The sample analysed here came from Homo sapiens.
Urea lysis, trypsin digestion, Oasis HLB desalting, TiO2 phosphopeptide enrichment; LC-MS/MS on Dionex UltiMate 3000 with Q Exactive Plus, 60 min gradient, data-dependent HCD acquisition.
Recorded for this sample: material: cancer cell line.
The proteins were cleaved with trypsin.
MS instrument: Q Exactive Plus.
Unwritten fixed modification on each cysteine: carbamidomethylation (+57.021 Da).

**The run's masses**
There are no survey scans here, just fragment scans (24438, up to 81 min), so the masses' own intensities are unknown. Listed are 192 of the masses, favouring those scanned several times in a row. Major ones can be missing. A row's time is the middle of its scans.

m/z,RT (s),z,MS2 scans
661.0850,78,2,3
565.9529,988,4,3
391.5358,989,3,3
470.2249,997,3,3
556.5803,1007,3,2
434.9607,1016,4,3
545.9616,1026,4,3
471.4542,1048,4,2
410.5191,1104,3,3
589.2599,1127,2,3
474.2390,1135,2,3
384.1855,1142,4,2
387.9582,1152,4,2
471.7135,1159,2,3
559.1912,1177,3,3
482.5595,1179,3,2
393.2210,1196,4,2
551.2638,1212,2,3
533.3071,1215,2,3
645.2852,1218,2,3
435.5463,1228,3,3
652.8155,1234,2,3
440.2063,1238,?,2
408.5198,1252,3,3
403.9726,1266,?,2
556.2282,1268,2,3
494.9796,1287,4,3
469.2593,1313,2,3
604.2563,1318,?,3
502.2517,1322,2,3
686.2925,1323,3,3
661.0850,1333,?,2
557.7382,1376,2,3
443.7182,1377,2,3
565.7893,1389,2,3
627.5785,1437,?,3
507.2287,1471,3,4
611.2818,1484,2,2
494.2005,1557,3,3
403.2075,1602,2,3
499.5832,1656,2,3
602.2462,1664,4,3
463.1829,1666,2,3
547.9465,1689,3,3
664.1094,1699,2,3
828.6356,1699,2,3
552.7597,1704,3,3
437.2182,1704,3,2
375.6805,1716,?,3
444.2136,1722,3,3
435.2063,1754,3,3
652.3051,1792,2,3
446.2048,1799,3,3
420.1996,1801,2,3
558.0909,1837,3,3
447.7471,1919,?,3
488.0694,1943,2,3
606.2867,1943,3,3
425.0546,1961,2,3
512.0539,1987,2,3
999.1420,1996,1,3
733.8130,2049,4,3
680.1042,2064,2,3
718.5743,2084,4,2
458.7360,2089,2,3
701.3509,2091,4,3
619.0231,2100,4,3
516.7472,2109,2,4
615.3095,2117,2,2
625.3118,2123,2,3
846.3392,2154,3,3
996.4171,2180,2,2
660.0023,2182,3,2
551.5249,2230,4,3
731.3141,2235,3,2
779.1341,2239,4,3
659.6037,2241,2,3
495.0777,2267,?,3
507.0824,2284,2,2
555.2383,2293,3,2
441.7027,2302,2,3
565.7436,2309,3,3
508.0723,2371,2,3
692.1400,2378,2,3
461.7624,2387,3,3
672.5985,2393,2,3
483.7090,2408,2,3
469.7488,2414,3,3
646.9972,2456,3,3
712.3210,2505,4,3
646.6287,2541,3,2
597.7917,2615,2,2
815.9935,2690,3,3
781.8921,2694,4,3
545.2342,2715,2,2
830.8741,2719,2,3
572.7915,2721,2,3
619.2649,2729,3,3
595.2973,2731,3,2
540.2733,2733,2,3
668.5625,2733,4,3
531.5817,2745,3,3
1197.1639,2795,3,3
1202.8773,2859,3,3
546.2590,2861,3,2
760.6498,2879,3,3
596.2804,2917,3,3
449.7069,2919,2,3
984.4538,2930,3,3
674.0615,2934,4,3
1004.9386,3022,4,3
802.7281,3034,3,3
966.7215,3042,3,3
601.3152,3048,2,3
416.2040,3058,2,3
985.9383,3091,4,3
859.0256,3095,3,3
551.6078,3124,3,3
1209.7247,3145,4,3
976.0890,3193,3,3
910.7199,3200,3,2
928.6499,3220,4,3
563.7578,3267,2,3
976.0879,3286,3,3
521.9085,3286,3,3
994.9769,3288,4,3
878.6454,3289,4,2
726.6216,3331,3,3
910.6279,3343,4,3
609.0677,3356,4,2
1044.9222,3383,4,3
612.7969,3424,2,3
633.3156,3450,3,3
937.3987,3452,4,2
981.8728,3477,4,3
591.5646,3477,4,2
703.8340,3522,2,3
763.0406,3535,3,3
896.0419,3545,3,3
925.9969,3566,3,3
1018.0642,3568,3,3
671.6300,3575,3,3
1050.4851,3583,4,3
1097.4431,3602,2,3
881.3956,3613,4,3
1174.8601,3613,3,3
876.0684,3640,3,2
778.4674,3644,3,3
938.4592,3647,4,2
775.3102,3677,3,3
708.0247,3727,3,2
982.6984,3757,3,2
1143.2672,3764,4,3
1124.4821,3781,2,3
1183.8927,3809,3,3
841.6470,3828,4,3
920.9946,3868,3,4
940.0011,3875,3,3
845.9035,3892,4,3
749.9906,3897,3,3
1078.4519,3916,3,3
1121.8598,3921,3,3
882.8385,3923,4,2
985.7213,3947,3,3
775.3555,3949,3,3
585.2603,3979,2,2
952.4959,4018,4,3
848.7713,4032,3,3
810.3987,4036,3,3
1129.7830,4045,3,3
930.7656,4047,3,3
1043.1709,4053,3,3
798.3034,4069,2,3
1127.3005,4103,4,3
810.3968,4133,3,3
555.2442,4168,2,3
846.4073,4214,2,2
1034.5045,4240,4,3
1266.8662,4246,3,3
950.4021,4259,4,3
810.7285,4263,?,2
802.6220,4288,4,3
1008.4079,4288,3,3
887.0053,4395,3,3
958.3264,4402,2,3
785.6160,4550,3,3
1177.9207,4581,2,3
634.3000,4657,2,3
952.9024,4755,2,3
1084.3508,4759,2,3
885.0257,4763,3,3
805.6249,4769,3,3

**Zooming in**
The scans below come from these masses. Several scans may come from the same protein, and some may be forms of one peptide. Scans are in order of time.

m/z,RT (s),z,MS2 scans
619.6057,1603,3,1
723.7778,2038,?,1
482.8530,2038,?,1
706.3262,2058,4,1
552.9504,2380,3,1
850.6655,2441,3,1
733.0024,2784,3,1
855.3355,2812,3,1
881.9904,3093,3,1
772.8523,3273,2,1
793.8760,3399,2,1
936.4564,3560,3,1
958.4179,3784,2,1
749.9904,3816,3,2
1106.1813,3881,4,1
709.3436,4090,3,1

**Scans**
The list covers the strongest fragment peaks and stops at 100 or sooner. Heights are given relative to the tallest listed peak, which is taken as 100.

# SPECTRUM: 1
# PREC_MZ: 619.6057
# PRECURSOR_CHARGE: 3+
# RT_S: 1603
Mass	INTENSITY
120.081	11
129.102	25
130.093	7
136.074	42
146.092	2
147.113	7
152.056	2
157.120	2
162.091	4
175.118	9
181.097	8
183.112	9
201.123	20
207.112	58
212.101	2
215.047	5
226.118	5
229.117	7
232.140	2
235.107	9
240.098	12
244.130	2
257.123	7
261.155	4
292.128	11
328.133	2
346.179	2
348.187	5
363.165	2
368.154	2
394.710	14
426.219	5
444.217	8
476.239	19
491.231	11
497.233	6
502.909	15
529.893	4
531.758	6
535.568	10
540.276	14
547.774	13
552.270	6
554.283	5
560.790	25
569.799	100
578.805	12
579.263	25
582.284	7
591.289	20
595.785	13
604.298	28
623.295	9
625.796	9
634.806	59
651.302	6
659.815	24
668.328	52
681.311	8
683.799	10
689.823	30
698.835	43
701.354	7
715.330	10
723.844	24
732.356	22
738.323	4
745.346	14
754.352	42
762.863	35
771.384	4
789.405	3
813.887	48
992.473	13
Rank 1: SFQQSSLSRDS[+79.9663]QGHGR (very likely)
From: Matrin-3 (MATR3, P43243)
Assigned peaks:
- 634.806: y12-H3PO4++
- 207.112: a2
- 698.835: y13-H3PO4++
- 762.863: y14-H3PO4++
- 591.289: y11-H3PO4++
- 547.774: y10-H3PO4++
- 120.081: immonium F
- 683.799: y12++
- 623.295: y6-H3PO4
- 175.118: y1
- 235.107: b2
- 554.283: y5
- 426.219: y4
- 738.323: y7-H3PO4
- 363.165: b3
- 232.140: y2

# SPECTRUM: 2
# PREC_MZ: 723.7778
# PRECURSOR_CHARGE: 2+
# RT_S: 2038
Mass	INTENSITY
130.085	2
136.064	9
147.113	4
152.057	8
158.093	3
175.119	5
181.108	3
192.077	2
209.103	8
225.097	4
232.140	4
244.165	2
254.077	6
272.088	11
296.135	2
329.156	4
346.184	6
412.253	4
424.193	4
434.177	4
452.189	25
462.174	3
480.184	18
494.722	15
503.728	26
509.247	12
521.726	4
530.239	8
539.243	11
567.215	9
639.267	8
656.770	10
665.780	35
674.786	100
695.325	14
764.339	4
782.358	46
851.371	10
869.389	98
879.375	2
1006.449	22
Rank 1: SS[+79.9663]DAHSSWYNGR (toss-up); S[+79.9663]SDAHSSWYNGR (toss-up)
From: RNA-binding motif protein, X-linked 2 (RBMX2, Q9Y388)
Assigned peaks, assuming the first:
- 674.786: precursor-H3PO4++
- 869.389: y7
- 782.358: y6
- 503.728: y8++
- 1006.449: y8
- 480.184: b5-H3PO4
- 494.722: y8-H2O++
- 695.325: y5
- 509.247: y4
- 272.088: b3-H3PO4
- 539.243: y9++
- 851.371: y7-H2O
- 567.215: b6-H3PO4
- 209.103: internal AH
- 530.239: y9-H2O++
- 346.184: y3
- 175.119: y1
- 329.156: y3-NH3
- 225.097: internal HS
- 232.140: y2
- 158.093: y1-NH3
- 181.108: internal AH-CO
- 296.135: internal AHS

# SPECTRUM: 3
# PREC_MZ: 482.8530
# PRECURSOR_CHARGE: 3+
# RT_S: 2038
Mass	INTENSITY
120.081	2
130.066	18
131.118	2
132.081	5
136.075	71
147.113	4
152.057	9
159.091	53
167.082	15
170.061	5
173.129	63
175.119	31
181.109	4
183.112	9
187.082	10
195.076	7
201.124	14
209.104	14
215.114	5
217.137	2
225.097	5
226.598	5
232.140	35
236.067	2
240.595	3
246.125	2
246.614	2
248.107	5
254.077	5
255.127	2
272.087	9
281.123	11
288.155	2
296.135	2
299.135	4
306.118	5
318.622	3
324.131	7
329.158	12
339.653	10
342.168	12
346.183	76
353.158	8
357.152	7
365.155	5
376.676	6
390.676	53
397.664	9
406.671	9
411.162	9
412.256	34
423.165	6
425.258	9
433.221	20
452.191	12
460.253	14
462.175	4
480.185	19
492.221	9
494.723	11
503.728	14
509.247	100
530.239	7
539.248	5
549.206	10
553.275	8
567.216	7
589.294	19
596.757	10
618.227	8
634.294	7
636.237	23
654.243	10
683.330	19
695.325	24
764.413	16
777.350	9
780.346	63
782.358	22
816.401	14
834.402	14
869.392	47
Rank 1: S[+79.9663]SDAHSSWYNGR (toss-up); SS[+79.9663]DAHSSWYNGR (toss-up)
From: RNA-binding motif protein, X-linked 2 (RBMX2, Q9Y388)
Assigned peaks, assuming the first:
- 509.247: y4
- 346.183: y3
- 136.075: immonium Y
- 159.091: immonium W
- 869.392: y7
- 232.140: y2
- 175.119: y1
- 695.325: y5
- 782.358: y6
- 480.185: b5-H3PO4
- 209.104: internal AH
- 503.728: y8++
- 329.158: y3-NH3
- 494.723: y8-H2O++
- 596.757: y10++
- 339.653: y5-NH3++
- 654.243: b7-H3PO4
- 411.162: internal SDAH
- 272.087: b3-H3PO4
- 492.221: y4-NH3
- 324.131: internal DAH
- 567.216: b6-H3PO4
- 530.239: y9-H2O++
- 539.248: y9++
- 225.097: internal HS
- 215.114: y2-NH3
- 181.109: internal AH-CO
- 240.595: b5-H3PO4++
- 296.135: internal AHS
- 255.127: y4++
- 246.614: y4-NH3++

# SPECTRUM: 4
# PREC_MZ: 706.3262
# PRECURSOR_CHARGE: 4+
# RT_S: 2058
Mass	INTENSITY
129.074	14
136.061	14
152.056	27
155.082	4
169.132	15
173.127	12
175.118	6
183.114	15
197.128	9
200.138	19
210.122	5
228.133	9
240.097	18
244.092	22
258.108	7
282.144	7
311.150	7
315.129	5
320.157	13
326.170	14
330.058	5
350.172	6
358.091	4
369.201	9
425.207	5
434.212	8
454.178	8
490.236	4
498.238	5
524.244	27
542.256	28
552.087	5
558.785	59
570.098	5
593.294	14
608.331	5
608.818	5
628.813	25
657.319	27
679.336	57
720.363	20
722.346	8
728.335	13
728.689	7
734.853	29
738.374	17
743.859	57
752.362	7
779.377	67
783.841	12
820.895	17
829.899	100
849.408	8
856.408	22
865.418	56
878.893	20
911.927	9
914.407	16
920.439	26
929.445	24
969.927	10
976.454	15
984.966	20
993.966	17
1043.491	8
Rank 1: QVAGDAPVEQATAETAS[+79.9663]PVHREEHGR (near certain)
From: Ras-responsive element-binding protein 1 (RREB1, Q92766)
Assigned peaks:
- 829.899: y15-H3PO4++
- 779.377: y14-H3PO4++
- 558.785: y9++
- 679.336: y12-H3PO4++
- 743.859: y13-H3PO4++
- 865.418: y16-H3PO4++
- 542.256: b6
- 524.244: b6-H2O
- 920.439: y7
- 628.813: y11-H3PO4++
- 929.445: y17-H3PO4++
- 244.092: internal AGD
- 720.363: b8-H2O
- 878.893: y15++
- 200.138: a2
- 240.097: internal EQ-H2O
- 993.966: y18-H3PO4++
- 738.374: b8
- 914.407: y16++
- 169.132: internal PV-CO
- 593.294: y10-H3PO4++
- 326.170: internal PVE
- 728.335: y12++
- 783.841: y13-H2O++
- 969.927: y17-NH3++
- 228.133: b2
- 197.128: internal PV
- 369.201: y3
- 849.408: b9-H2O
- 1043.491: y19-H3PO4++
- 282.144: b3-NH3
- 258.108: internal EQ
- 175.118: y1
- 210.122: b2-H2O
- 498.238: y4
- 315.129: internal AGDA

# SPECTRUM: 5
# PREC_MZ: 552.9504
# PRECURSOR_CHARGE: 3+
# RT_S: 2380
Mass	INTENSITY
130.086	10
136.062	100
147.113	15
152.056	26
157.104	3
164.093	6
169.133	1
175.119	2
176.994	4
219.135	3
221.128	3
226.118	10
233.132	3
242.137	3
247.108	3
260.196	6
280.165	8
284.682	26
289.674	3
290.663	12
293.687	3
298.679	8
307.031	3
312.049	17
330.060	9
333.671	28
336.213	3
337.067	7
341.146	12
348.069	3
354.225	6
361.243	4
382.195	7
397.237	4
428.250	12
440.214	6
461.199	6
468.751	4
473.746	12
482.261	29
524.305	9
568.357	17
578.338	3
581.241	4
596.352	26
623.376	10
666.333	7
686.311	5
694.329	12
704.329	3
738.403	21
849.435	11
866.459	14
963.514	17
Rank 1: RKS[+79.9663]ELPQDVYTIK (near certain)
From: Serine/threonine-protein phosphatase 2A 56 kDa regulatory subunit delta isoform (PPP2R5D, Q14738)
Assigned peaks:
- 482.261: y8++
- 596.352: b5-H3PO4
- 738.403: y6
- 963.514: y8
- 147.113: y1
- 866.459: y7
- 473.746: y8-NH3++
- 694.329: b5
- 341.146: internal PQD
- 849.435: y7-NH3
- 623.376: y5
- 130.086: y1-NH3
- 524.305: y4
- 298.679: b5-H3PO4++
- 666.333: a5
- 260.196: y2
- 354.225: b3-H3PO4
- 440.214: internal PQDV
- 581.241: b4
- 361.243: y3
- 468.751: b8-H3PO4++
- 242.137: b4-H3PO4++

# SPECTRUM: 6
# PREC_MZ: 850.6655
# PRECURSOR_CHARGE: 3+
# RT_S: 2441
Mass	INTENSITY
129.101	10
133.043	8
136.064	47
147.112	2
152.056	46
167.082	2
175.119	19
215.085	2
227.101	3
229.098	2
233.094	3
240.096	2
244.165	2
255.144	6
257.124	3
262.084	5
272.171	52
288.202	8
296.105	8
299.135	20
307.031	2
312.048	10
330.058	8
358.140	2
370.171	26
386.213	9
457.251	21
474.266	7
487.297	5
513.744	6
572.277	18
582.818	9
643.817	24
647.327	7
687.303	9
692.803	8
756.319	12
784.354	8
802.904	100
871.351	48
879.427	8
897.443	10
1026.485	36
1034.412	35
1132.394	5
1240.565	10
Rank 1: GSQVTHSSLEMTCYDS[+79.9663]DDANPR (near certain)
From: Neuron navigator 1 (NAV1, Q8NEY1)
Assigned peaks:
- 272.171: y2
- 871.351: y8-H3PO4
- 1026.485: b10
- 1034.412: y9-H3PO4
- 457.251: y4
- 175.119: y1
- 572.277: y5
- 756.319: y7-H3PO4
- 897.443: b9
- 1240.565: b12-H2O
- 687.303: y6
- 386.213: y3
- 133.043: immonium C(cam)
- 879.427: b9-H2O
- 784.354: b8
- 513.744: b10++
- 255.144: y2-NH3
- 262.084: internal TC
- 1132.394: y9
- 233.094: internal MT
- 215.085: internal MT-H2O

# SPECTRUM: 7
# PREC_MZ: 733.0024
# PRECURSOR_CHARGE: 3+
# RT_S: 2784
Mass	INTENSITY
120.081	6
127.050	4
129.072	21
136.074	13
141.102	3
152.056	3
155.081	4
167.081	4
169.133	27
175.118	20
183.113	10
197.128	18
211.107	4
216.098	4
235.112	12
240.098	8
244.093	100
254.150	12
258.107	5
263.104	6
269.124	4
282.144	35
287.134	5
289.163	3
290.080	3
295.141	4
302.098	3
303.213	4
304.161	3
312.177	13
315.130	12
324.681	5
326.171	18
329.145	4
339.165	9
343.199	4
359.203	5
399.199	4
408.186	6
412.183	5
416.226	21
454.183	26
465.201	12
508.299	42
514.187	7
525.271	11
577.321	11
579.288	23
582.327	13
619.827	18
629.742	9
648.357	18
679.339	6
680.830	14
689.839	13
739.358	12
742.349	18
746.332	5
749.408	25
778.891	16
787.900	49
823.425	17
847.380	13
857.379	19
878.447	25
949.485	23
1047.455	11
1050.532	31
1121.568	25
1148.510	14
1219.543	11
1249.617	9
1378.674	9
Rank 1: [-17.0265]-QVAGDAPVEQATAETAS[+79.9663]PVHR (near certain)
From: Ras-responsive element-binding protein 1 (RREB1, Q92766)
Assigned peaks:
- 244.093: internal AGD
- 787.900: y15-H3PO4++
- 508.299: y4
- 282.144: b3
- 1050.532: y10-H3PO4
- 169.133: internal PV-CO
- 1121.568: y11-H3PO4
- 878.447: y8-H3PO4
- 749.408: y7-H3PO4
- 949.485: y9-H3PO4
- 175.118: y1
- 326.171: internal PVE
- 197.128: internal PV
- 648.357: y6-H3PO4
- 1148.510: y10
- 689.839: y13-H3PO4++
- 312.177: y2
- 847.380: y7
- 315.130: internal AGDA
- 254.150: a3
- 1219.543: y11
- 1047.455: y9
- 577.321: y5-H3PO4
- 183.113: a2
- 1378.674: y13-H3PO4
- 339.165: b4
- 1249.617: y12-H3PO4
- 240.098: internal EQ-H2O
- 258.107: internal EQ
- 746.332: y6
- 324.681: y6-H3PO4++
- 211.107: b2
- 329.145: y5-H2O++
- 289.163: y5-H3PO4++

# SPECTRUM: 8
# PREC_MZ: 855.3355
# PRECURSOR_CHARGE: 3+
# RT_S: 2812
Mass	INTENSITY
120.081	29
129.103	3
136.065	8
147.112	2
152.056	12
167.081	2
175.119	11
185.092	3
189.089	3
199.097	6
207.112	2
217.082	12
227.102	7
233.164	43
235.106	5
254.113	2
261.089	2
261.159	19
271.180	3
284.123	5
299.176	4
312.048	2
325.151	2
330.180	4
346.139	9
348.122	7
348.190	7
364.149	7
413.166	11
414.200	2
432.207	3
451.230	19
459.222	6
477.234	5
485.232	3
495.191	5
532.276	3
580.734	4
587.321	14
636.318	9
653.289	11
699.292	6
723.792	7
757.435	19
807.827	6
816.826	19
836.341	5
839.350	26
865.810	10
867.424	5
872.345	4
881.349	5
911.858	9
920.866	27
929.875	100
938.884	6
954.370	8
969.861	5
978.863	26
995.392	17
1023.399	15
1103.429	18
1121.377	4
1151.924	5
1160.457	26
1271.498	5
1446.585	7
Rank 1: IFSEMPEGESAQHS[+79.9663]DGESDFER (near certain)
From: Zinc finger and SCAN domain-containing protein 2 (ZSCAN2, Q7Z7L9)
Assigned peaks:
- 929.875: y17-H3PO4++
- 233.164: a2
- 120.081: immonium F
- 1160.457: y10-H3PO4
- 839.350: y7
- 978.863: y17++
- 816.826: y15-H3PO4++
- 451.230: y3
- 261.159: b2
- 1103.429: y20-H3PO4++
- 995.392: y18-H3PO4++
- 1023.399: y9-H3PO4
- 217.082: internal SE
- 413.166: internal PEGE
- 653.289: y5
- 175.119: y1
- 865.810: y15++
- 346.139: internal FSE-H2O
- 954.370: y8
- 364.149: internal FSE
- 1446.585: y13-H3PO4
- 348.122: internal SEM
- 227.102: internal PE
- 723.792: y13-H3PO4++
- 348.190: b3
- 459.222: b4-H2O
- 495.191: internal FSEM
- 881.349: y16-H3PO4++
- 284.123: internal PEG
- 235.106: internal FS
- 969.861: y17-H2O++
- 477.234: b4
- 330.180: b3-H2O
- 1121.377: y9
- 580.734: y10-H3PO4++
- 261.089: internal EM
- 207.112: internal FS-CO

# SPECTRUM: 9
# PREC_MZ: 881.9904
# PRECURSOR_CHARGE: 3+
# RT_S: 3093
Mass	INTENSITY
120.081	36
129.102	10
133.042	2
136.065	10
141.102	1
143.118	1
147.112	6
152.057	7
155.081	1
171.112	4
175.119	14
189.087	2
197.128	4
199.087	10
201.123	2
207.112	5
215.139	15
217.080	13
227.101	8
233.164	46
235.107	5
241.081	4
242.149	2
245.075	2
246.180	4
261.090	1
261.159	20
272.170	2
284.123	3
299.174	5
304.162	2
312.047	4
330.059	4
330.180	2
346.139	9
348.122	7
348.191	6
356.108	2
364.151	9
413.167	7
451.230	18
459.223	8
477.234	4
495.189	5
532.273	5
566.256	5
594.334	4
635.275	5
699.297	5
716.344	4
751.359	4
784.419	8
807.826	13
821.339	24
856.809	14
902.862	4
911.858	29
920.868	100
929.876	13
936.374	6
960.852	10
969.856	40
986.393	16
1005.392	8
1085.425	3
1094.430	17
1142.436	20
Compared with scan 8, this peptide measures about 79.96 Da heavier. The peaks in common include scan 8's b2, b3, b4, y1 and y3.
Rank 1: IFSEMPEGESAQHS[+79.9663]DGES[+79.9663]DFER (likely); IFSEMPEGES[+79.9663]AQHSDGES[+79.9663]DFER (long shot)
From: Zinc finger and SCAN domain-containing protein 2 (ZSCAN2, Q7Z7L9)
Assigned peaks, assuming the first:
- 233.164: a2
- 969.856: y17-H3PO4++
- 120.081: immonium F
- 821.339: y7-H3PO4
- 261.159: b2
- 451.230: y3
- 175.119: y1
- 856.809: y15-H3PO4++
- 346.139: internal FSE-H2O
- 364.151: internal FSE
- 459.223: b4-H2O
- 413.167: internal PEGE
- 348.122: internal SEM
- 348.191: b3
- 936.374: y8-H3PO4
- 566.256: y4
- 635.275: y5-H3PO4
- 495.189: internal FSEM
- 477.234: b4
- 284.123: internal PEG
- 330.180: b3-H2O
- 304.162: y2

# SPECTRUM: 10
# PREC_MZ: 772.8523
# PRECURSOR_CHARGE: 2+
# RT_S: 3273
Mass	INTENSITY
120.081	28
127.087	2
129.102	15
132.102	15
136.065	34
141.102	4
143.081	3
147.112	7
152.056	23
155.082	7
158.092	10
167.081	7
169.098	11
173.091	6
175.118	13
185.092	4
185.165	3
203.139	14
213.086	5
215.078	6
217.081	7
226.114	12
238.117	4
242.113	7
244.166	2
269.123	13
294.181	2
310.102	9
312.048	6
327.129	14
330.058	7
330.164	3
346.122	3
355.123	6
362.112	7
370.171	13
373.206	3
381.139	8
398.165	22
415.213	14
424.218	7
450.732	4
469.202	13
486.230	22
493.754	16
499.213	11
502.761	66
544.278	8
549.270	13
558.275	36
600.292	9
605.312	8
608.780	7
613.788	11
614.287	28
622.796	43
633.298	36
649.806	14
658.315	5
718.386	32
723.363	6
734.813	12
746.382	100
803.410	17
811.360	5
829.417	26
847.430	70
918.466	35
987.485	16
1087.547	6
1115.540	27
Rank 1: RAEEFLTAS[+79.9663]QEAL (near certain)
From: Serine/threonine-protein phosphatase 2A 56 kDa regulatory subunit delta isoform (PPP2R5D, Q14738)
Assigned peaks:
- 746.382: b6
- 847.430: b7
- 622.796: b11-H3PO4++
- 558.275: b10-H3PO4++
- 633.298: b5
- 918.466: b8
- 718.386: a6
- 120.081: immonium F
- 1115.540: b10-H3PO4
- 829.417: b7-H2O
- 486.230: b4
- 987.485: b9-H3PO4
- 132.102: y1
- 203.139: y2
- 415.213: b7-H2O++
- 469.202: b4-NH3
- 600.292: y6-H3PO4
- 424.218: b7++
- 155.082: internal TA-H2O
- 173.091: internal TA
- 658.315: b12-H3PO4++
- 450.732: b8-H2O++

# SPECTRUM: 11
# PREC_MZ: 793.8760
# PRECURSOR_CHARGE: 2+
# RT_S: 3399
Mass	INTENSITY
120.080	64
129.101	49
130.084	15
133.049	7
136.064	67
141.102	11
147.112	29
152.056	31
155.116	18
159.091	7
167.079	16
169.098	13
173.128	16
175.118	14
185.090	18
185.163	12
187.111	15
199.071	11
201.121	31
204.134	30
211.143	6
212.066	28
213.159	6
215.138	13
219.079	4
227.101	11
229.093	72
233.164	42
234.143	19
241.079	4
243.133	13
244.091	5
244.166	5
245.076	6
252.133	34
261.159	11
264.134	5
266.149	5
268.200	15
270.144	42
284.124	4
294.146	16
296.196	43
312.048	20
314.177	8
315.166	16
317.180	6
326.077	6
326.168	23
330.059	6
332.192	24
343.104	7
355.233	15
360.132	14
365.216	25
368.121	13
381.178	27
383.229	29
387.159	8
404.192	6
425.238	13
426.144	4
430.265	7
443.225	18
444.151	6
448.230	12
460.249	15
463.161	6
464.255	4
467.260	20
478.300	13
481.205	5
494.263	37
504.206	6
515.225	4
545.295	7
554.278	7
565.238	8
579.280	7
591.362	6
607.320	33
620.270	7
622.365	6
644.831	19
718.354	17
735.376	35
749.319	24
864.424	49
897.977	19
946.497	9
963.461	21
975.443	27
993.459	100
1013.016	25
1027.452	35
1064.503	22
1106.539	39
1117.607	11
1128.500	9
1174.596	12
Rank 1: ISS[+79.9663]LLEEQFQQGK (very likely); IS[+79.9663]SLLEEQFQQGK (long shot)
From: Small ribosomal subunit protein eS8 (RPS8, P62241)
Assigned peaks, assuming the first:
- 993.459: y8
- 120.080: immonium F
- 129.101: y1-H2O
- 864.424: y7
- 270.144: b3-H3PO4
- 1106.539: y9
- 735.376: y6
- 607.320: y5
- 201.121: b2
- 204.134: y2
- 147.112: y1
- 383.229: b4-H3PO4
- 975.443: y8-H2O
- 332.192: y3
- 644.831: y11-H3PO4++
- 443.225: y4-NH3
- 718.354: y6-NH3
- 315.166: y3-NH3
- 173.128: a2
- 460.249: y4
- 130.084: y1-NH3
- 368.121: b3
- 404.192: internal QFQ
- 481.205: b4

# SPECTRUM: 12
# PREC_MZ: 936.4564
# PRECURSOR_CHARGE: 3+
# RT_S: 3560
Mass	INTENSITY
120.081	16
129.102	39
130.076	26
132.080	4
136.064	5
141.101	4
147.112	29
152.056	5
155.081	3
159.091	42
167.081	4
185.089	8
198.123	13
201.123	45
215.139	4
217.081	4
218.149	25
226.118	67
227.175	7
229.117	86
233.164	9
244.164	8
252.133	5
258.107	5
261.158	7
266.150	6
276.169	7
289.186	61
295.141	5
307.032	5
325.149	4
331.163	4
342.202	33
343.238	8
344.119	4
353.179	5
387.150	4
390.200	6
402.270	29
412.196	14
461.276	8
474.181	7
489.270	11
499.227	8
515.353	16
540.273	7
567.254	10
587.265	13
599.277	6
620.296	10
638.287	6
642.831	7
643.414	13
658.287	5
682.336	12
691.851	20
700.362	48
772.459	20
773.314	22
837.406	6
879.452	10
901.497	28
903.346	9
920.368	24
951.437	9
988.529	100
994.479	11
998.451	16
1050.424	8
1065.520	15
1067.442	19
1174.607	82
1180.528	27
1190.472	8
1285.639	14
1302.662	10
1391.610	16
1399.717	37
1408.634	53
Rank 1: VELFFKDDANNDPQWSEEQLIAAK (near certain)
From: Bifunctional phosphoribosylaminoimidazole carboxylase/phosphoribosylaminoimidazole succinocarboxamide synthetase (PAICS, P22234)
Assigned peaks:
- 988.529: y9
- 229.117: b2
- 1174.607: y10
- 226.118: internal PQ
- 289.186: y3
- 1408.634: b12
- 700.362: y12++
- 201.123: a2
- 159.091: immonium W
- 129.102: y1-H2O
- 1399.717: y12
- 342.202: b3
- 147.112: y1
- 402.270: y4
- 901.497: y8
- 218.149: y2
- 772.459: y7
- 691.851: y12-NH3++
- 1391.610: b12-NH3
- 515.353: y5
- 120.081: immonium F
- 1065.520: b9
- 412.196: internal PQW
- 1285.639: y11-NH3
- 643.414: y6
- 198.123: internal PQ-CO
- 994.479: b8
- 489.270: b4
- 1302.662: y11
- 879.452: b7
- 233.164: internal LF-CO
- 499.227: internal PQWS
- 461.276: a4
- 474.181: internal SEEQ
- 261.158: internal LF
- 276.169: internal FK
- 642.831: y11-H2O++
- 227.175: internal LI
- 390.200: internal ELF
- 295.141: internal FF
- 258.107: internal EQ
- 217.081: internal SE
- 387.150: internal EEQ
- 344.119: internal NND

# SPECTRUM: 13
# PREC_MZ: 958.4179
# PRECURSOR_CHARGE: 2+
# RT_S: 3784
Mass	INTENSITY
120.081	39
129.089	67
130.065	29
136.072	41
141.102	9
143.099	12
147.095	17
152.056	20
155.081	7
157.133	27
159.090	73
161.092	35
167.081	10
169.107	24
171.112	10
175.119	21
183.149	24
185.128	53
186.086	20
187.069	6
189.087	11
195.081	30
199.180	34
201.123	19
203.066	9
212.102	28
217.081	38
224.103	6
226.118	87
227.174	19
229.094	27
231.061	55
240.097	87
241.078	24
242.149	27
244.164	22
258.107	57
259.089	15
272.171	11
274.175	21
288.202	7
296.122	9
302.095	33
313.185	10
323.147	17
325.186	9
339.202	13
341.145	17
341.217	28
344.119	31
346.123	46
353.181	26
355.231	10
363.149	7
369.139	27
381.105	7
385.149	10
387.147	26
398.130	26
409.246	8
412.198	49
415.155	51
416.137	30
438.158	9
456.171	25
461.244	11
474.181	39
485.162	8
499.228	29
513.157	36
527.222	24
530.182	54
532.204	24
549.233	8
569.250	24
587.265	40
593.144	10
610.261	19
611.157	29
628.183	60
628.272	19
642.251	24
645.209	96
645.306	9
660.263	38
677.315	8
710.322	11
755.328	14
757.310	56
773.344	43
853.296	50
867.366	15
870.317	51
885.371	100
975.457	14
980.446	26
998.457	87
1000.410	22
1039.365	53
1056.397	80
Rank 1: DDANNDPQWSEEQLIAA (near certain)
From: Bifunctional phosphoribosylaminoimidazole carboxylase/phosphoribosylaminoimidazole succinocarboxamide synthetase (PAICS, P22234)
Assigned peaks:
- 645.209: b6
- 1056.397: b9
- 159.090: immonium W
- 628.183: b6-NH3
- 757.310: internal PQWSEE
- 231.061: b2
- 530.182: b5
- 1039.365: b9-NH3
- 415.155: internal DANN
- 870.317: b8
- 853.296: b8-NH3
- 412.198: internal PQW
- 346.123: internal SEE
- 474.181: internal SEEQ
- 513.157: b5-NH3
- 161.092: y2
- 302.095: b3
- 344.119: internal NND
- 416.137: b4
- 499.228: internal PQWS
- 369.139: internal EEQ-H2O
- 387.147: internal EEQ
- 398.130: b4-H2O
- 527.222: internal DPQW
- 532.204: internal WSEE
- 274.175: y3
- 628.272: internal PQWSE
- 341.145: internal DPQ
- 355.231: internal QLI
- 203.066: a2

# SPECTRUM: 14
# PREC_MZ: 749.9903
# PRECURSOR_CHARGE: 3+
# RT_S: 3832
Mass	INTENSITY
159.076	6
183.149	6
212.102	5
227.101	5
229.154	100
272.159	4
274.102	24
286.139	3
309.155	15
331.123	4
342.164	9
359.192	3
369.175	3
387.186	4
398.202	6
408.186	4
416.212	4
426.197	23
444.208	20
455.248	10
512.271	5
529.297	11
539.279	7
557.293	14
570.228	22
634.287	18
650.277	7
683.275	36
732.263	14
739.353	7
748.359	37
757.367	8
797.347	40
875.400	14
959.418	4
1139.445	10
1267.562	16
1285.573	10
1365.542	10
Rank 1: ADTKAQTDIDS[+79.9663]PQNLVT[+79.9663]DR (long shot); ADTKAQT[+79.9663]DIDSPQNLVT[+79.9663]DR (long shot)
From: Tenascin-N (TNN, Q9UQP3), if the peptide is right
Assigned peaks, assuming the first:
- 797.347: y6
- 570.228: y4
- 342.164: y5++
- 398.202: b4-H2O
- 159.076: a2
- 416.212: b4

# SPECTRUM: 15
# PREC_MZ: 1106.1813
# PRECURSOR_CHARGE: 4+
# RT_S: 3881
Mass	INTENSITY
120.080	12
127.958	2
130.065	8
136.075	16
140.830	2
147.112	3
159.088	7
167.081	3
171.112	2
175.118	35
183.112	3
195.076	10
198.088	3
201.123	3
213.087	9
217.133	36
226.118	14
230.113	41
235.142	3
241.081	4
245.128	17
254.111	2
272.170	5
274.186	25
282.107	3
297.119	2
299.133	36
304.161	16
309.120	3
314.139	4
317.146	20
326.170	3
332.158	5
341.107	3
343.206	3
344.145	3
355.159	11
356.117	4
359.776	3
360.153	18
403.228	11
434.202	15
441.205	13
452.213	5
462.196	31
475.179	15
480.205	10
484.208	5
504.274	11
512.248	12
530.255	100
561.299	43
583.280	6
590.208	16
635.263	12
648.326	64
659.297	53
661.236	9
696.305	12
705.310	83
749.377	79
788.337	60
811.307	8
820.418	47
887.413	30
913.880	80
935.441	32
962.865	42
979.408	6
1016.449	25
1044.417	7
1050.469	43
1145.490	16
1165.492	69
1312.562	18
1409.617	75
Rank 1: TQSYPTDWS[+79.9663]DDESNNPFSSTDANGDSNPFDDDATSGTEVR (long shot); TQSYPTDWSDDES[+79.9663]NNPFSSTDANGDSNPFDDDATSGTEVR (long shot); TQSYPTDWSDDESNNPFS[+79.9663]STDANGDSNPFDDDATSGTEVR (long shot); TQSYPTDWSDDESNNPFSS[+79.9663]TDANGDSNPFDDDATSGTEVR (long shot)
From: Isoform 2 of Protein kinase C and casein kinase substrate in neurons protein 2 (PACSIN2, Q9UNF0-2) (or a close relative), if the peptide is right
Assigned peaks, assuming the first:
- 705.310: y13++
- 749.377: y7
- 1409.617: y13
- 1165.492: y11
- 648.326: y6
- 820.418: y8
- 1050.469: y10
- 561.299: y5
- 230.113: b2
- 217.133: internal PF-CO
- 299.133: b3-H2O
- 175.118: y1
- 935.441: y9
- 462.196: b4-H2O
- 274.186: y2
- 317.146: b3
- 1312.562: y12
- 360.153: internal PFD
- 245.128: internal PF
- 136.075: immonium Y
- 590.208: internal PFDDD
- 475.179: internal PFDD
- 635.263: internal PFSSTD
- 120.080: immonium F
- 696.305: y13-H2O++
- 504.274: y4
- 403.228: y3
- 480.205: b4
- 213.087: b2-NH3
- 979.408: b8
- 332.158: internal PFS
- 452.213: a4

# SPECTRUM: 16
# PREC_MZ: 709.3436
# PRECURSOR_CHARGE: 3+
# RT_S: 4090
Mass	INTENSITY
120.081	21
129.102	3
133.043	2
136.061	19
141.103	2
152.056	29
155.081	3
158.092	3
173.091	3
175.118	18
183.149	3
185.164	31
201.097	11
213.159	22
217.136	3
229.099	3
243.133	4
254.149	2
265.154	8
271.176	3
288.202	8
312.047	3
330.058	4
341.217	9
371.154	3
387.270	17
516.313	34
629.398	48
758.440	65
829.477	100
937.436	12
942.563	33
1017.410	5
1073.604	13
Rank 1: VIQAEGS[+79.9663]NSSMLAEIEVLR (toss-up); VIQAEGSNS[+79.9663]SMLAEIEVLR (long shot); VIQAEGSNSS[+79.9663]MLAEIEVLR (long shot)
From: Leucine zipper protein 1 (LUZP1, Q86V48)
Assigned peaks, assuming the first:
- 829.477: y7
- 758.440: y6
- 629.398: y5
- 516.313: y4
- 942.563: y8
- 185.164: a2
- 213.159: b2
- 175.118: y1
- 387.270: y3
- 1073.604: y9
- 341.217: b3
- 288.202: y2
- 243.133: internal EI
- 271.176: y2-NH3
- 158.092: y1-NH3

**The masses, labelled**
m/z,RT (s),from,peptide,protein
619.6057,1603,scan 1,SFQQSSLSRDS[+79.9663]QGHGR,MATR3
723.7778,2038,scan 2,SS[+79.9663]DAHSSWYNGR (site uncertain),RBMX2
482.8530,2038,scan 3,S[+79.9663]SDAHSSWYNGR (site uncertain),RBMX2
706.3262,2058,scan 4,QVAGDAPVEQATAETAS[+79.9663]PVHREEHGR,RREB1
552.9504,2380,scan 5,RKS[+79.9663]ELPQDVYTIK,PPP2R5D
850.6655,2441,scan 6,GSQVTHSSLEMTCYDS[+79.9663]DDANPR,NAV1
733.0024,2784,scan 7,[-17.0265]-QVAGDAPVEQATAETAS[+79.9663]PVHR,RREB1
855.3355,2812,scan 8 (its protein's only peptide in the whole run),IFSEMPEGESAQHS[+79.9663]DGESDFER,ZSCAN2 (rests on one peptide)
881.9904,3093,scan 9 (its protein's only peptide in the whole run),IFSEMPEGESAQHS[+79.9663]DGES[+79.9663]DFER (site uncertain),ZSCAN2 (rests on one peptide)
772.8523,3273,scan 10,RAEEFLTAS[+79.9663]QEAL,PPP2R5D
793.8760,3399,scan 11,ISS[+79.9663]LLEEQFQQGK (site uncertain),RPS8
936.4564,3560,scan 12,VELFFKDDANNDPQWSEEQLIAAK,PAICS
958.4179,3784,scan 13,DDANNDPQWSEEQLIAA,PAICS
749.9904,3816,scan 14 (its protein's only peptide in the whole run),ADTKAQTDIDS[+79.9663]PQNLVT[+79.9663]DR (only a guess),"TNN, if the peptide is right (rests on one peptide)"
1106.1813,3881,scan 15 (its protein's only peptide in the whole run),TQSYPTDWS[+79.9663]DDESNNPFSSTDANGDSNPFDDDATSGTEVR (only a guess),"PACSIN2 (or a close relative), if the peptide is right (rests on one peptide)"
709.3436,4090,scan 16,VIQAEGS[+79.9663]NSSMLAEIEVLR (site uncertain),LUZP1

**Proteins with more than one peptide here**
- Scans 4 and 7: 2 peptides of Ras-responsive element-binding protein 1 (RREB1, Q92766). These scans cover residues 1304-1329 of its 1687 residues.
- Scans 5 and 10: 2 peptides of Serine/threonine-protein phosphatase 2A 56 kDa regulatory subunit delta isoform (PPP2R5D, Q14738). These scans cover residues 571-583 and 590-602 of its 602 residues.
- Scans 12 and 13: 2 peptides of Bifunctional phosphoribosylaminoimidazole carboxylase/phosphoribosylaminoimidazole succinocarboxamide synthetase (PAICS, P22234). These scans cover residues 126-149 of its 425 residues.